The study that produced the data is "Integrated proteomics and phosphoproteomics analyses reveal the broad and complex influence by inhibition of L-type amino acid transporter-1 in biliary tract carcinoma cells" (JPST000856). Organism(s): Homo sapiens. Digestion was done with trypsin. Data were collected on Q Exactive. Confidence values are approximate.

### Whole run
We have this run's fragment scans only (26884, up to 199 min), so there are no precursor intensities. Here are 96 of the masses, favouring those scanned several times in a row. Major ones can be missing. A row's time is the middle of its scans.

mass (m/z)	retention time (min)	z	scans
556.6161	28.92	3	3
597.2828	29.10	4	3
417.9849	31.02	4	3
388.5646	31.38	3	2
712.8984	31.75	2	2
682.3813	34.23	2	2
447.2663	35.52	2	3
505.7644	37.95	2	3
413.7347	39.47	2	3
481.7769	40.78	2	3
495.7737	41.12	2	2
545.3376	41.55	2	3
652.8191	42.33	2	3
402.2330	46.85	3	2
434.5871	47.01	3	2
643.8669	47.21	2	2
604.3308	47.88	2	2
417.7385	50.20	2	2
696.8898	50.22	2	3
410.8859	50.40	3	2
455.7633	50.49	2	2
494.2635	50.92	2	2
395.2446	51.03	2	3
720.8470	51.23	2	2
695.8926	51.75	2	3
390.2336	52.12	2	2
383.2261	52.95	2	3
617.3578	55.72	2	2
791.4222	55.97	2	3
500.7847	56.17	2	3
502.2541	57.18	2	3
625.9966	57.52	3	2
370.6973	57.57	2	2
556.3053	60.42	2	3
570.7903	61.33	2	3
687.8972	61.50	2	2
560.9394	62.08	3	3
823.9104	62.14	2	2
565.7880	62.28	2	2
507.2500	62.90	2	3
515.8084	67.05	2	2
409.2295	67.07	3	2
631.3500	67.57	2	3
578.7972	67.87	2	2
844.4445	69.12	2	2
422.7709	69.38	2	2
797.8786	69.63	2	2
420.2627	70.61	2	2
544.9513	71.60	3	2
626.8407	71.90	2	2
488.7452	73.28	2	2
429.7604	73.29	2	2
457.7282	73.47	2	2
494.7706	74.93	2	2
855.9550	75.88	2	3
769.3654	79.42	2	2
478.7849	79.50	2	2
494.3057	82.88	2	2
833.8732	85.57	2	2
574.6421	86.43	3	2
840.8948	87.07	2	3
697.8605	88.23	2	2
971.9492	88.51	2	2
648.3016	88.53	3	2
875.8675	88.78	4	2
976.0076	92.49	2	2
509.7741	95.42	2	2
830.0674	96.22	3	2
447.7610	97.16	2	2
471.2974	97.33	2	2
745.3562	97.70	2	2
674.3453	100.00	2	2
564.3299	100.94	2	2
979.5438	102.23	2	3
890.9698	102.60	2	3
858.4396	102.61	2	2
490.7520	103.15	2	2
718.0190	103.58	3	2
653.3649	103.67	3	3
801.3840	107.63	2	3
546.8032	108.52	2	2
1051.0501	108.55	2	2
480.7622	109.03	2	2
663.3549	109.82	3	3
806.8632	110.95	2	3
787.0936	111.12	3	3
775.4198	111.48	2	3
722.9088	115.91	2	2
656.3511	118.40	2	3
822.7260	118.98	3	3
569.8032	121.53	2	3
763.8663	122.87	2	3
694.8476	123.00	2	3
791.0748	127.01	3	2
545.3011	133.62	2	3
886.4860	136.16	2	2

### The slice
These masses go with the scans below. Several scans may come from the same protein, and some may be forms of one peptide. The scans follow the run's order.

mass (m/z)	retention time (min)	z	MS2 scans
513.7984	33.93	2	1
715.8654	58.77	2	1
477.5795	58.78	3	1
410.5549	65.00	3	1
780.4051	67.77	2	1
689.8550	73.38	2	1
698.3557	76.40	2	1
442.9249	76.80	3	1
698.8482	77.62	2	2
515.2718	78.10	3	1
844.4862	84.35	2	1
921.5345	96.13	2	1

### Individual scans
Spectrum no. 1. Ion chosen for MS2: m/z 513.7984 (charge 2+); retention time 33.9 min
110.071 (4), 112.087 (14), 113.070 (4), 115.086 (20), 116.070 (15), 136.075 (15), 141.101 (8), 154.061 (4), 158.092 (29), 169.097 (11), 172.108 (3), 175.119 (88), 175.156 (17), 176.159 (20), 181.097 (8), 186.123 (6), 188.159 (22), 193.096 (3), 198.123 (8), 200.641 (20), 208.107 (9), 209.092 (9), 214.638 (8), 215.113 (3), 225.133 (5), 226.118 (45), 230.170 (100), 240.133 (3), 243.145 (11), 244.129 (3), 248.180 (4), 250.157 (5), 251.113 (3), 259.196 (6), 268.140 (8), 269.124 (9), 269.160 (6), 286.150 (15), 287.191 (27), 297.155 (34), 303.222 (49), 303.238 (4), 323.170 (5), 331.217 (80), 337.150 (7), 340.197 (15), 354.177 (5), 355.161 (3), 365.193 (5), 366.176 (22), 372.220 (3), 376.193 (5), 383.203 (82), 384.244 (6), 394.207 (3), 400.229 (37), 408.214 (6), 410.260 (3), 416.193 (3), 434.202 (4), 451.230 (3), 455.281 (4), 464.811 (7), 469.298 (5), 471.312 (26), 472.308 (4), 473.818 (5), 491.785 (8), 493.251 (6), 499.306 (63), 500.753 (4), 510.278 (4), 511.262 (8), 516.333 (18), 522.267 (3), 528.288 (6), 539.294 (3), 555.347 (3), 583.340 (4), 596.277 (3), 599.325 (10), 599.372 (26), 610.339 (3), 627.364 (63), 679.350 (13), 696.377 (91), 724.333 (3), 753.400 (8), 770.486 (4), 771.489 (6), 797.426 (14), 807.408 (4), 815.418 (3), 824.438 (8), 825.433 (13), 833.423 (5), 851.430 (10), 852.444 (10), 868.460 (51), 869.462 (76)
Peak identities: 230.170 tag ion; 696.377 y6; 175.119 y1; 383.203 y3-NH3; 331.217 b1; 627.364 b4; 499.306 b3; 303.222 a1; 226.118 int(QP); 400.229 y3; 297.155 int(PAQ); 158.092 y1-NH3; 599.372 a4; 471.312 a3; 286.150 y2-NH3; 112.087 immonium R-NH3; 679.350 y6-NH3; 169.097 int(PA); 599.325 y5; 511.262 y4-NH3; 141.101 int(PA-CO); 198.123 int(QP-CO); 528.288 y4; 354.177 int(QPQ); 510.278 y4-H2O; 610.339 b4-NH3; 394.207 int(PAQP); 522.267 int(PAQPQ); 410.260 b2-H2O
Proposed peptides:
* (tmt)-TPAQPQR | 99%
Protein: Targeting protein for Xklp2 (TPX2, Q9ULW0)

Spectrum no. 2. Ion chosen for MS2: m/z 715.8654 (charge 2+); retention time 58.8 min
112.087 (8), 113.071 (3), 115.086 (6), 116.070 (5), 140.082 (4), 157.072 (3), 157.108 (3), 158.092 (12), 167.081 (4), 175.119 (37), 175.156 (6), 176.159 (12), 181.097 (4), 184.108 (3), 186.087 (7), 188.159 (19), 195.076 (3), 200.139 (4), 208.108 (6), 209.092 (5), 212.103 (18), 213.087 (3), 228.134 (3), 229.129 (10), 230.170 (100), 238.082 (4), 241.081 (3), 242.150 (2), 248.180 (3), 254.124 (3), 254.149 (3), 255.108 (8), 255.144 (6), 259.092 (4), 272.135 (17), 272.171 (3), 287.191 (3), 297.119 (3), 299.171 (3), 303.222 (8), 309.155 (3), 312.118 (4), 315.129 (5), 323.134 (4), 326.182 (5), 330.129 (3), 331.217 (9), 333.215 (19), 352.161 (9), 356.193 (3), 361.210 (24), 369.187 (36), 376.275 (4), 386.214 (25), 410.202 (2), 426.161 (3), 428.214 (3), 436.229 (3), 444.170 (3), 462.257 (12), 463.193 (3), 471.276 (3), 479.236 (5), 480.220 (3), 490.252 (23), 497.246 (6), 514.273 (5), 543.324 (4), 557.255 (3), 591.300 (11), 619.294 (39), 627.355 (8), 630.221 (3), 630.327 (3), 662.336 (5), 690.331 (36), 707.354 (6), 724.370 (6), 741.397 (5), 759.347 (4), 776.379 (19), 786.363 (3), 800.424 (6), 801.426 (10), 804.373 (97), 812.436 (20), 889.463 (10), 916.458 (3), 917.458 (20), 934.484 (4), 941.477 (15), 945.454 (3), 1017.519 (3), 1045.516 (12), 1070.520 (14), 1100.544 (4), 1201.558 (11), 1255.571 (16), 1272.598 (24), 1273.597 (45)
Peak identities: 230.170 tag ion; 804.373 b5; 619.294 b3; 175.119 y1; 690.331 b4; 369.187 y3-NH3; 386.214 y3; 361.210 b1; 490.252 b2; 812.436 y7; 917.458 b6; 776.379 a5; 333.215 a1; 212.103 int(PN); 272.135 y2-NH3; 941.477 y8; 1070.520 y9; 158.092 y1-NH3; 462.257 a2; 1045.516 b7; 591.300 a3; 889.463 a6; 627.355 y5; 112.087 immonium R-NH3; 186.087 int(AN); 724.370 y6-NH3; 497.246 y4-NH3; 707.354 p-NH3++; 662.336 a4; 514.273 y4; 741.397 y6; 315.129 int(EAN); 259.092 int(EE); 312.118 int(EEA-H2O); 200.139 int(NI-CO); 184.108 int(PN-CO); 428.214 int(EANI); 157.108 y1-H2O; 786.363 b5-H2O; 228.134 int(NI); 330.129 int(EEA); 299.171 int(ANI); 356.193 int(NIQ); 444.170 int(EEAN); 297.119 int(EAN-H2O); 241.081 int(EE-H2O); 1017.519 a7; 242.150 int(IQ)
Proposed peptides:
* (tmt)-MEEANIQPNR | 99%
Protein: Leucine-rich PPR motif-containing protein, mitochondrial (LRPPRC, P42704)

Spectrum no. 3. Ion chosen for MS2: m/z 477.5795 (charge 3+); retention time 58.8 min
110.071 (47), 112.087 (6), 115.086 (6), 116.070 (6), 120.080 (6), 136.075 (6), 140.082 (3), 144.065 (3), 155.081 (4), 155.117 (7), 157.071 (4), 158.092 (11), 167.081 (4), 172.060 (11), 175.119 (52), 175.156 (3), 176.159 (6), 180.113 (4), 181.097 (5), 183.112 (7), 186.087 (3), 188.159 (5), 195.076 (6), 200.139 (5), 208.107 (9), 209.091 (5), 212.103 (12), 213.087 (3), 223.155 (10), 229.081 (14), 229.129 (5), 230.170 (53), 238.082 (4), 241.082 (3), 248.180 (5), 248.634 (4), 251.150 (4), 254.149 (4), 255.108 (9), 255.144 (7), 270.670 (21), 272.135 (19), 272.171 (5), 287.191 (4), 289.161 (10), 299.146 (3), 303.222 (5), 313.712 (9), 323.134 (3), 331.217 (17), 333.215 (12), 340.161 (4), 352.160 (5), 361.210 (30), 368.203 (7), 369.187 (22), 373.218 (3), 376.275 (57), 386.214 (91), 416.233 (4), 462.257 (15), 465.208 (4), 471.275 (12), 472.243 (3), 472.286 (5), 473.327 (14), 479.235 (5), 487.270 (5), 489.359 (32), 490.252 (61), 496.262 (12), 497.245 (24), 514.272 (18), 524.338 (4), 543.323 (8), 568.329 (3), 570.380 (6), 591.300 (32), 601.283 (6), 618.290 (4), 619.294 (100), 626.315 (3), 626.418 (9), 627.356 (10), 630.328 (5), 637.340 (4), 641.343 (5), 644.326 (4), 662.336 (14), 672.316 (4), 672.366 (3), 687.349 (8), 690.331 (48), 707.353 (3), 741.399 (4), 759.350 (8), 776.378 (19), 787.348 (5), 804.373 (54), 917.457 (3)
Same neutral mass as scan 2, at another charge and at about the same time. Recurring here: scan 2's b4, b5, b6, y1, y3, y4, y5 and y6.
Peak identities: 619.294 b3; 386.214 y3; 490.252 b2; 804.373 b5; 230.170 tag ion; 175.119 y1; 690.331 b4; 591.300 a3; 361.210 b1; 497.245 y4-NH3; 369.187 y3-NH3; 776.378 a5; 272.135 y2-NH3; 514.272 y4; 462.257 a2; 662.336 a4; 212.103 int(PN); 333.215 a1; 496.262 y4-H2O; 158.092 y1-NH3; 627.356 y5; 289.161 y2; 368.203 y3-H2O; 112.087 immonium R-NH3; 601.283 b3-H2O; 787.348 b5-NH3; 741.399 y6; 340.161 int(QPN); 672.316 b4-H2O; 186.087 int(AN); 917.457 b6; 472.243 b2-H2O
Proposed peptides:
* (tmt)-MEEANIQPNR | 99%
Protein: Leucine-rich PPR motif-containing protein, mitochondrial (LRPPRC, P42704)

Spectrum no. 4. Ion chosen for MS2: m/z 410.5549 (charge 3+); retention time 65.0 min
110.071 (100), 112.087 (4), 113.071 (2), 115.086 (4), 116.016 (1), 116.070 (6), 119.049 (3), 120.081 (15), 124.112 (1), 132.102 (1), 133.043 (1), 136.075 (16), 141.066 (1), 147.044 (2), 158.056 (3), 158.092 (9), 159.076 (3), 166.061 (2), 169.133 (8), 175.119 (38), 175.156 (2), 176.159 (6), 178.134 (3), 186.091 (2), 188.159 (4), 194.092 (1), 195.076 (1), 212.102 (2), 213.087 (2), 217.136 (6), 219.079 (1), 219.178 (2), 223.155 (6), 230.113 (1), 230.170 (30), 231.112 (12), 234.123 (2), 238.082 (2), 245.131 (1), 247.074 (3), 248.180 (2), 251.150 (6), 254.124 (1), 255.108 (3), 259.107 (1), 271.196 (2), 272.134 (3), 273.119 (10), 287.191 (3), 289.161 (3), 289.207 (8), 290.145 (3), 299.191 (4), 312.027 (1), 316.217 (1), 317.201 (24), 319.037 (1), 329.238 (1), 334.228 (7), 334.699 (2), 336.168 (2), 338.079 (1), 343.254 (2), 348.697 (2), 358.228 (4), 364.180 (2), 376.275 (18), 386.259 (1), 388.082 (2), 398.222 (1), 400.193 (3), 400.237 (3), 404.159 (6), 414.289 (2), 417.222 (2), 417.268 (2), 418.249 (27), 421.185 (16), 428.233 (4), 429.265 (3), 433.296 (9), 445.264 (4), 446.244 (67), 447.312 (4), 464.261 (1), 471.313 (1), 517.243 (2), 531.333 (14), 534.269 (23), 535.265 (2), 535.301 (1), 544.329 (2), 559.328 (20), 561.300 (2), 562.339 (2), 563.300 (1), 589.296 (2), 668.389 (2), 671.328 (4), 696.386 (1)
Peak identities: 110.071 immonium H; 446.244 b2; 175.119 y1; 230.170 tag ion; 418.249 a2; 317.201 b1; 534.269 y4; 559.328 b3; 421.185 y3; 531.333 a3; 273.119 y2-NH3; 158.092 y1-NH3; 289.207 a1; 223.155 int(LH-CO); 251.150 int(LH); 217.136 int(LM-CO); 404.159 y3-NH3; 112.087 immonium R-NH3; 428.233 b2-H2O; 671.328 y5; 290.145 y2; 272.134 y2-H2O; 247.074 int(MD); 336.168 y5++; 517.243 y4-NH3; 668.389 a4; 348.697 b4++; 245.131 int(LM); 696.386 b4; 219.079 int(MD-CO)
Proposed peptides:
* (tmt)-SELHLMDR | 99%
Protein: Leucine-rich PPR motif-containing protein, mitochondrial (LRPPRC, P42704)

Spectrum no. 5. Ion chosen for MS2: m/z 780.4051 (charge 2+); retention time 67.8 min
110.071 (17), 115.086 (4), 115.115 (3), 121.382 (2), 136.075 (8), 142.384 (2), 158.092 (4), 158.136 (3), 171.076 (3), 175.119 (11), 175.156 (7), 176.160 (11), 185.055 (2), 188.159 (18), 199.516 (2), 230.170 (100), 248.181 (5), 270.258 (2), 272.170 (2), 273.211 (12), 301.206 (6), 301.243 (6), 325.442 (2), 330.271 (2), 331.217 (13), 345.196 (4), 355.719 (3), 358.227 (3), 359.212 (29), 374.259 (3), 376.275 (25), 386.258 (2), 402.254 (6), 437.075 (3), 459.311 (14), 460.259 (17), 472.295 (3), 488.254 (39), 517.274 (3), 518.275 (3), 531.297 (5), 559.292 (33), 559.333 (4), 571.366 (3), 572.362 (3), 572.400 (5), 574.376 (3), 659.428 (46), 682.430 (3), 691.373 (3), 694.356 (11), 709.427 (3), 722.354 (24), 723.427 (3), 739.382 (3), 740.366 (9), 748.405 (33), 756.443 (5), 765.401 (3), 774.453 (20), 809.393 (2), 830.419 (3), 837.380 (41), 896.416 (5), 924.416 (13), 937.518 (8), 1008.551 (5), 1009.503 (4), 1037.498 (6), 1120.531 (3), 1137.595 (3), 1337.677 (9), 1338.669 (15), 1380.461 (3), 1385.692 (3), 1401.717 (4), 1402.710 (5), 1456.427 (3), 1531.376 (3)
Peak identities: 230.170 tag ion; 659.428 y4-CH4SO; 837.380 b5; 488.254 b2; 748.405 p-CH4SO++; 559.292 b3; 359.212 b1; 376.275 y1; 722.354 b4; 774.453 y5-CH4SO; 460.259 a2; 459.311 y2-CH4SO; 924.416 b6; 331.217 a1; 694.356 a4; 136.075 immonium Y; 937.518 y6-CH4SO; 1037.498 b7; 1008.551 y7-CH4SO; 531.297 a3; 896.416 a6; 1009.503 a7; 723.427 y4; 1137.595 y8-CH4SO; 1120.531 b8-CH4SO
Proposed peptides:
* (tmt)-EEAYN(deam)SLM(ox)K(tmt) | 99%
Protein: Leucine-rich PPR motif-containing protein, mitochondrial (LRPPRC, P42704)

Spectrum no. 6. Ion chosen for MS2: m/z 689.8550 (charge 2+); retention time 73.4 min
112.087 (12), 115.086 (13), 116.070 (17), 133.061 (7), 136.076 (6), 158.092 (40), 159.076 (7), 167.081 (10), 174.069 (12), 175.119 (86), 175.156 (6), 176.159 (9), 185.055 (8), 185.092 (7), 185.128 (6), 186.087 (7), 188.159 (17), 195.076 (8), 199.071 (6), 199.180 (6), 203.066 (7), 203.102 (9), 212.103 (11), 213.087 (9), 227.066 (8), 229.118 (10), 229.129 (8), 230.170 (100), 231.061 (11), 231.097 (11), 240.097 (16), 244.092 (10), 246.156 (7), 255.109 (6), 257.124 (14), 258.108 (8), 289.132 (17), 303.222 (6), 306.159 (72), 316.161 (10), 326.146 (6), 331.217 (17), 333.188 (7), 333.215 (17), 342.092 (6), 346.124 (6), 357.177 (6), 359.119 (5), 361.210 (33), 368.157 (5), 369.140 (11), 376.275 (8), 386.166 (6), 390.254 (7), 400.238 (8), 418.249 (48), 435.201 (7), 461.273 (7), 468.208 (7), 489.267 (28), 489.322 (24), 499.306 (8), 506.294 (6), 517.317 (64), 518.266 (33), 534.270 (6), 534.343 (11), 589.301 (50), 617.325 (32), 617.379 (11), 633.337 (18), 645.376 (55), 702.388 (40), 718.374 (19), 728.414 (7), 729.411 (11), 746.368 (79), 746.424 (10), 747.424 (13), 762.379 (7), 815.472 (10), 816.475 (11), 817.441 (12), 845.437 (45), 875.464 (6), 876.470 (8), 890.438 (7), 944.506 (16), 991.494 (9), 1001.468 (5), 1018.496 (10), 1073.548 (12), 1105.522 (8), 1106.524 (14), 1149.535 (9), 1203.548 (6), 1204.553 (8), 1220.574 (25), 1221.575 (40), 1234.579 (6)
Peak identities: 230.170 tag ion; 175.119 y1; 746.368 b4; 306.159 y2; 845.437 b5; 158.092 y1-NH3; 361.210 b1; 617.325 b3; 489.267 b2; 718.374 a4; 633.337 y5; 289.132 y2-NH3; 333.215 a1; 944.506 b6; 1073.548 b7; 817.441 a5; 112.087 immonium R-NH3; 1018.496 y8; 890.438 y7; 762.379 y6; 435.201 y3; 461.273 a2; 534.270 y4; 357.177 int(QEV); 386.166 int(QQE); 1001.468 y8-NH3; 368.157 int(QQE-H2O)
Proposed peptides:
* (tmt)-MQQEVVEMR | 99%
Protein: Targeting protein for Xklp2 (TPX2, Q9ULW0)

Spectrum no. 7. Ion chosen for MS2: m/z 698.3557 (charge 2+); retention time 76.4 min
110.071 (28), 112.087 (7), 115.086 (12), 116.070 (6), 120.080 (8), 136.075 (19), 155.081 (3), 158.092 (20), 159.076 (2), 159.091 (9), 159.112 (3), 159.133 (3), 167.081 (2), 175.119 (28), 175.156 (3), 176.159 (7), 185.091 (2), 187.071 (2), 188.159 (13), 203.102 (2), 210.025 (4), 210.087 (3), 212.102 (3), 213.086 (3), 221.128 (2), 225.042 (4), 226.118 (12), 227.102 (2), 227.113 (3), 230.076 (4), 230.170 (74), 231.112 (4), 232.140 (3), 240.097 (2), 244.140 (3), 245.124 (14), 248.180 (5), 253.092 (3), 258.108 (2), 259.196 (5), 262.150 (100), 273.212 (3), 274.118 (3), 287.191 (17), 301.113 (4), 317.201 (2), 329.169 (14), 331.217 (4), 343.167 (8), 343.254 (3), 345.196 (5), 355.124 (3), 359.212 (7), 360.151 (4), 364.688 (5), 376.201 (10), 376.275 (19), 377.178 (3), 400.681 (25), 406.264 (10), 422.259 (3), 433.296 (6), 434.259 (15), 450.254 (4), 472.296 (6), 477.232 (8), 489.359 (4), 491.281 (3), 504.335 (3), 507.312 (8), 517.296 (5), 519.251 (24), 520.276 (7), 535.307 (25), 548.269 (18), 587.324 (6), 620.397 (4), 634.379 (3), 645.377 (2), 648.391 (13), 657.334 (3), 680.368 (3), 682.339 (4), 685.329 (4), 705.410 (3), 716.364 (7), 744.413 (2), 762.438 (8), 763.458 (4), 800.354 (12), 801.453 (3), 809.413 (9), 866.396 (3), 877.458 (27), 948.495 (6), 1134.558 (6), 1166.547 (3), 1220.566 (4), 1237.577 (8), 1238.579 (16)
Peak identities: 262.150 y2; 230.170 tag ion; 175.119 y1; 877.458 b6; 535.307 b3; 519.251 y5; 158.092 y1-NH3; 287.191 b1; 434.259 b2; 245.124 y2-NH3; 648.391 b4; 406.264 a2; 762.438 b5; 120.080 immonium F; 507.312 a3; 112.087 immonium R-NH3; 1134.558 b9; 948.495 b7; 259.196 a1; 517.296 b3-H2O; 360.151 y3-NH3; 620.397 a4; 301.113 int(NDA); 244.140 y2-H2O; 377.178 y3; 258.108 int(DAA)
Proposed peptides:
* (tmt)-GFTLNDAAN(deam)SR | 99%
Protein: Leucine-rich PPR motif-containing protein, mitochondrial (LRPPRC, P42704)

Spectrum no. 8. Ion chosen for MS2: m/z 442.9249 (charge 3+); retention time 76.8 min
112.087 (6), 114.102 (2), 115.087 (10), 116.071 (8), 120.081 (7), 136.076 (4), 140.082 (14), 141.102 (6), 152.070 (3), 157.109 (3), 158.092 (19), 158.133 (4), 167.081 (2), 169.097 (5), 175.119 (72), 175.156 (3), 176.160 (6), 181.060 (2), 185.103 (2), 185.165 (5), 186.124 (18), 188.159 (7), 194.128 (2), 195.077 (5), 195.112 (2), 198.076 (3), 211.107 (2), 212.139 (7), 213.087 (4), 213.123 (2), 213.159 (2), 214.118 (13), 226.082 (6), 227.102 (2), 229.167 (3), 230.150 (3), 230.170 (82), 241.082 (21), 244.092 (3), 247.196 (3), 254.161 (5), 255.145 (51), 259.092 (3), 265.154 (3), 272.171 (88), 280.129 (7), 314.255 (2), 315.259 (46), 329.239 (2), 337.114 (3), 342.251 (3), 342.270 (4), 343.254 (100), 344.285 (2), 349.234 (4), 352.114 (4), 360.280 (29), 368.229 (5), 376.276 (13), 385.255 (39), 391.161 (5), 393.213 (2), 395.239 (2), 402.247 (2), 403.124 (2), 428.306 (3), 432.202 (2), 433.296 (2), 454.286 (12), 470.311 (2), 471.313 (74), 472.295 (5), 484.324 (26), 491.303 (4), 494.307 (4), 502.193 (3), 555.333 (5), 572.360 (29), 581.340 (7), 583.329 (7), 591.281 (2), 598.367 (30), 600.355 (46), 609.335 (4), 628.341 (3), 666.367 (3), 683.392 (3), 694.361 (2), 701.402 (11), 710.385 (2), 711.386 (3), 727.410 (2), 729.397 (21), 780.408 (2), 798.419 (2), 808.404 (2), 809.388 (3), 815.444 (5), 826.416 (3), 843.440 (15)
Peak identities: 343.254 b1; 272.171 y2; 230.170 tag ion; 471.313 b2; 175.119 y1; 255.145 y2-NH3; 600.355 b3; 315.259 a1; 385.255 y3; 598.367 y5; 572.360 a3; 484.324 y4; 241.082 int(EE-H2O); 729.397 b4; 158.092 y1-NH3; 186.124 int(NV-CO); 843.440 b5; 214.118 int(NV); 454.286 b2-NH3; 701.402 a4; 581.340 y5-NH3; 583.329 b3-NH3; 226.082 int(EN-H2O); 112.087 immonium R-NH3; 254.161 y2-H2O; 185.165 int(VI-CO); 368.229 y3-NH3; 815.444 a5; 826.416 b5-NH3; 157.109 y1-H2O; 244.092 int(EN); 259.092 int(EE); 711.386 b4-H2O; 710.385 y6-NH3; 727.410 y6; 213.159 int(VI)
Proposed peptides:
* (tmt)-IQEENVIPR | 99%
Protein: Leucine-rich PPR motif-containing protein, mitochondrial (LRPPRC, P42704)

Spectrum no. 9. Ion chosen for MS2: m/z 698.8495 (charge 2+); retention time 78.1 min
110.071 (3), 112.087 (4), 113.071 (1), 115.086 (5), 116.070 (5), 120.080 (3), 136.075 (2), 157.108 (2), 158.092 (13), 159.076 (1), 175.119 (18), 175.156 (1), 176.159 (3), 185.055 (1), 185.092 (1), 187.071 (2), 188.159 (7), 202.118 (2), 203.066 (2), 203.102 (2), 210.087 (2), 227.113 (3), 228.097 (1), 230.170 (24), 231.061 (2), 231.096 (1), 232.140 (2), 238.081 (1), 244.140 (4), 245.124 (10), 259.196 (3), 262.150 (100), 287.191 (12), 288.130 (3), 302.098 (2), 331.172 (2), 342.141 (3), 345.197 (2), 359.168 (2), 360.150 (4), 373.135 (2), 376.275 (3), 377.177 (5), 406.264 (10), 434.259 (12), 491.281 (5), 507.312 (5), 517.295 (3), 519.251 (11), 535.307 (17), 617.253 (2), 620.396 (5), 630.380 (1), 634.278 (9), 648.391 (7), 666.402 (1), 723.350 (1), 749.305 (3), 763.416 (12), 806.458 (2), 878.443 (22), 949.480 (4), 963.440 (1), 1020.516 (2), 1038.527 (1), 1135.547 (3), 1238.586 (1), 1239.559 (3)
Relative to scan 7, the neutral mass is about 0.99 Da heavier. Shared peaks include scan 7's b1, b2, b3, b4, y1, y2, y3 and y5. Shifted by that mass: that scan's b5 to 763.416, b6 to 878.443, b7 to 949.480, b9 to 1135.547.
Peak identities: 262.150 y2; 230.170 tag ion; 878.443 b6; 175.119 y1; 535.307 b3; 158.092 y1-NH3; 763.416 b5; 434.259 b2; 287.191 b1; 519.251 y5; 245.124 y2-NH3; 406.264 a2; 634.278 y6; 648.391 b4; 377.177 y3; 620.396 a4; 507.312 a3; 112.087 immonium R-NH3; 244.140 y2-H2O; 360.150 y3-NH3; 949.480 b7; 1135.547 b9; 749.305 y7; 120.080 immonium F; 517.295 b3-H2O; 259.196 a1; 302.098 int(N(deam)DA); 231.061 int(N(deam)D); 359.168 y3-H2O; 203.066 int(N(deam)S); 1020.516 b8; 157.108 y1-H2O; 187.071 int(DA); 617.253 y6-NH3; 373.135 int(N(deam)DAA); 185.055 int(N(deam)S-H2O); 159.076 int(DA-CO); 630.380 b4-H2O; 963.440 y9
Proposed peptides:
* (tmt)-GFTLN(deam)DAAN(deam)SR | 99%
Protein: Leucine-rich PPR motif-containing protein, mitochondrial (LRPPRC, P42704)

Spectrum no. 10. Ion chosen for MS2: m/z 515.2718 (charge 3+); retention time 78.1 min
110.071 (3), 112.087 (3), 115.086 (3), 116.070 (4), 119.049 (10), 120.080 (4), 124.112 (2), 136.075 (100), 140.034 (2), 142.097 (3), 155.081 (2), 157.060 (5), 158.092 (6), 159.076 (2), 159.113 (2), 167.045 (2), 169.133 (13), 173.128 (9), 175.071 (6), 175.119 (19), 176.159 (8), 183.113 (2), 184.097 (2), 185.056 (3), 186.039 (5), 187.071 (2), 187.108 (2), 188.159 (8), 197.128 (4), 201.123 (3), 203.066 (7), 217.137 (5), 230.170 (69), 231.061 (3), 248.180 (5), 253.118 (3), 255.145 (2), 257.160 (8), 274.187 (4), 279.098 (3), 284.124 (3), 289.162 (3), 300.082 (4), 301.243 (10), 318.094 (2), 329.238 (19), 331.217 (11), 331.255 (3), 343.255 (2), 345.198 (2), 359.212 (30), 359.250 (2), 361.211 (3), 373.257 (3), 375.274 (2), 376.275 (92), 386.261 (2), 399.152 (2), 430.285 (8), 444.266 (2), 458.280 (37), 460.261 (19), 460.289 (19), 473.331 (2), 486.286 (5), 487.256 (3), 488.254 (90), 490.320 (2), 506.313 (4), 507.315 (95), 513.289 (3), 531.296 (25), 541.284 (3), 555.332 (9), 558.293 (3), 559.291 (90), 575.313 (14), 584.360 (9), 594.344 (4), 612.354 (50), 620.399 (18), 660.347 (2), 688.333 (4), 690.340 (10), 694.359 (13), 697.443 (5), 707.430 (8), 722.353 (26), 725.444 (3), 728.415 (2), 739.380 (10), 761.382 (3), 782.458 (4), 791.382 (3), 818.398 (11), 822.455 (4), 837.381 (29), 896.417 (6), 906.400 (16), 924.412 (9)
Against scan 5, the neutral mass is about 16.00 Da lighter. The peaks in common include scan 5's b1, b2, b3, b4, b5, b6 and y1. Moved by the same mass: scan 5's y4 to 707.430.
Peak identities: 136.075 immonium Y; 507.315 y2; 376.275 y1; 488.254 b2; 559.291 b3; 230.170 tag ion; 359.212 b1; 837.381 b5; 722.353 b4; 531.296 a3; 460.261 a2; 620.399 y3; 906.400 b6-H2O; 694.359 a4; 331.217 a1; 924.412 b6; 173.128 int(SL-CO); 707.430 y4; 203.066 int(N(deam)S); 175.071 int(N(deam)S-CO); 896.417 a6; 822.455 y5; 185.056 int(N(deam)S-H2O); 541.284 b3-H2O; 279.098 int(YN(deam)); 201.123 int(SL); 183.113 int(SL-H2O); 359.250 y1-NH3
Proposed peptides:
* (tmt)-EEAYN(deam)SLMK(tmt) | 99%
Protein: Leucine-rich PPR motif-containing protein, mitochondrial (LRPPRC, P42704)

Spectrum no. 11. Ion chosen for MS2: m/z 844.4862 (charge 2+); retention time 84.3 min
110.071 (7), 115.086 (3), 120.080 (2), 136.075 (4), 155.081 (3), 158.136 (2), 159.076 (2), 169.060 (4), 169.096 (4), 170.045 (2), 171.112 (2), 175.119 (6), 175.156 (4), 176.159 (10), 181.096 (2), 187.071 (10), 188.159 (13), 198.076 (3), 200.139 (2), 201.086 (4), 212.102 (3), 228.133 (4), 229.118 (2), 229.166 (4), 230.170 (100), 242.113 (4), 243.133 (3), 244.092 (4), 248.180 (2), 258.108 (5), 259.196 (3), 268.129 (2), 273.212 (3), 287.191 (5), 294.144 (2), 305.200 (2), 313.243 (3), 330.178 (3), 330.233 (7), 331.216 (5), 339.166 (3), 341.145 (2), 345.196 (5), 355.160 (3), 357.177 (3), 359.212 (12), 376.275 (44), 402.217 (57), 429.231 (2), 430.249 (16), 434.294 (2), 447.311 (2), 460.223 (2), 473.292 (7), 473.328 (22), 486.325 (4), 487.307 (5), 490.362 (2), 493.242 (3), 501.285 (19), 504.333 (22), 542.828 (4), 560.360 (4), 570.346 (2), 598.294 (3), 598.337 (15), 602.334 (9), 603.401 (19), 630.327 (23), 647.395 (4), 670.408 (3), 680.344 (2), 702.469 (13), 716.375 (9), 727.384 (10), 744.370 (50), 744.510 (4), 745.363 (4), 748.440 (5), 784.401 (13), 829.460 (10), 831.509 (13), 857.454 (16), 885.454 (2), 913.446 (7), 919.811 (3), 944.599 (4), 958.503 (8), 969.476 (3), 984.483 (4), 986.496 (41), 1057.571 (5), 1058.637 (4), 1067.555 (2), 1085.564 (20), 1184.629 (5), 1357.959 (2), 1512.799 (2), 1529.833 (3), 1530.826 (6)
Peak identities: 230.170 tag ion; 402.217 b2; 744.370 b5; 376.275 y1; 986.496 b7; 630.327 b4; 504.333 y2; 1085.564 b8; 603.401 y3; 501.285 b3; 857.454 b6; 702.469 y4; 831.509 y5; 829.460 a6; 602.334 a4; 716.375 a5; 958.503 a7; 473.292 a3; 487.307 y2-NH3; 1184.629 b9; 1057.571 a8; 287.191 b1; 944.599 y6; 1058.637 y7; 228.133 int(NI); 486.325 y2-H2O; 244.092 int(EN); 969.476 b7-NH3; 357.177 int(ENI); 243.133 int(IE); 259.196 a1; 339.166 int(ENI-H2O); 1067.555 b8-H2O; 200.139 int(NI-CO); 229.118 int(VE)
Proposed peptides:
* (tmt)-GDVENIEVVQK(tmt) | 99%
Protein: Leucine-rich PPR motif-containing protein, mitochondrial (LRPPRC, P42704)

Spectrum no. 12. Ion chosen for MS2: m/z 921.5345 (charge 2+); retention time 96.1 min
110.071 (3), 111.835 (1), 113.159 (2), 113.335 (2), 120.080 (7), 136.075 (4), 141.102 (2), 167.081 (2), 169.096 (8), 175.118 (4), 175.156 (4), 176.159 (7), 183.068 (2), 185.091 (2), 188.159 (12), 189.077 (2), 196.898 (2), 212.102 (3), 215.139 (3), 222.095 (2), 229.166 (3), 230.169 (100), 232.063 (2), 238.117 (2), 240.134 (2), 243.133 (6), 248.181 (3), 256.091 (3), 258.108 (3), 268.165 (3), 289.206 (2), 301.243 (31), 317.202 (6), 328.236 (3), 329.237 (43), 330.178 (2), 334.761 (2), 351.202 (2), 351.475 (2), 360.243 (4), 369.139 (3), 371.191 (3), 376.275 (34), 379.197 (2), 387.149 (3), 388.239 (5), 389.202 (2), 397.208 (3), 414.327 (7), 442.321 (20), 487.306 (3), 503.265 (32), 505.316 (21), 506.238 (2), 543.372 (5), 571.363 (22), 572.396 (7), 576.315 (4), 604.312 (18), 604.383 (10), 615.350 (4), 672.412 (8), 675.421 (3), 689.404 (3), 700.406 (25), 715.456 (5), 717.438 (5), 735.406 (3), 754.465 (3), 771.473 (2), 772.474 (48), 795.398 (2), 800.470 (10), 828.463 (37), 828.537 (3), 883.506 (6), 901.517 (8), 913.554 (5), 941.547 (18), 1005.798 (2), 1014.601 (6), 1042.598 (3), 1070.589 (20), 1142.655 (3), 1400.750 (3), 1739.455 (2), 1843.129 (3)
Peak identities: 230.169 tag ion; 772.474 y5; 329.237 b1; 828.463 b5; 376.275 y1; 301.243 a1; 700.406 b4; 571.363 b3; 505.316 y2; 1070.589 b7; 442.321 b2; 941.547 b6; 604.383 y3; 800.470 a5; 169.096 int(PA); 672.412 a4; 901.517 y6; 414.327 a2; 243.133 int(IE); 883.506 y6-H2O; 1014.601 y7; 543.372 a3; 913.554 a6; 754.465 y5-H2O; 258.108 int(EQ); 675.421 y4; 371.191 int(EQL); 397.208 int(EPAV); 387.149 int(EEQ); 369.139 int(EEQ-H2O); 487.306 y2-H2O; 1400.750 y10; 268.165 int(PAV); 215.139 int(IE-CO); 1142.655 y8; 1042.598 a7; 141.102 int(PA-CO)
Proposed peptides:
* (tmt)-VIEEQLEPAVEK(tmt) | 99%
Protein: Leucine-rich PPR motif-containing protein, mitochondrial (LRPPRC, P42704)

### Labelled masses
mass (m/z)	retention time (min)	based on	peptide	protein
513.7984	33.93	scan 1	(tmt)-TPAQPQR	TPX2
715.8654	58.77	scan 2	(tmt)-MEEANIQPNR	LRPPRC
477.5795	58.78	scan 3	(tmt)-MEEANIQPNR	LRPPRC
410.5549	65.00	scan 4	(tmt)-SELHLMDR	LRPPRC
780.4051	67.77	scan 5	(tmt)-EEAYN(deam)SLM(ox)K(tmt)	LRPPRC
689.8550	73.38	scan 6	(tmt)-MQQEVVEMR	TPX2
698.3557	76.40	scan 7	(tmt)-GFTLNDAAN(deam)SR	LRPPRC
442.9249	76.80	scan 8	(tmt)-IQEENVIPR	LRPPRC
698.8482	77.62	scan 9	(tmt)-GFTLN(deam)DAAN(deam)SR	LRPPRC
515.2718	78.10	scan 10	(tmt)-EEAYN(deam)SLMK(tmt)	LRPPRC
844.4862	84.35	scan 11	(tmt)-GDVENIEVVQK(tmt)	LRPPRC
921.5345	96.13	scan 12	(tmt)-VIEEQLEPAVEK(tmt)	LRPPRC

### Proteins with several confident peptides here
- Scans 1 and 6: 2 peptides of Targeting protein for Xklp2 (TPX2, Q9ULW0). These scans cover residues 113-119 and 221-229 of its 747 residues.
- Scans 2, 3, 4, 5, 7, 8, 9, 10, 11 and 12: 7 peptides of Leucine-rich PPR motif-containing protein, mitochondrial (LRPPRC, P42704). These scans cover residues 188-197, 296-303, 981-989, 1099-1109, 1153-1163, 1225-1236 and 1318-1326 of its 1394 residues.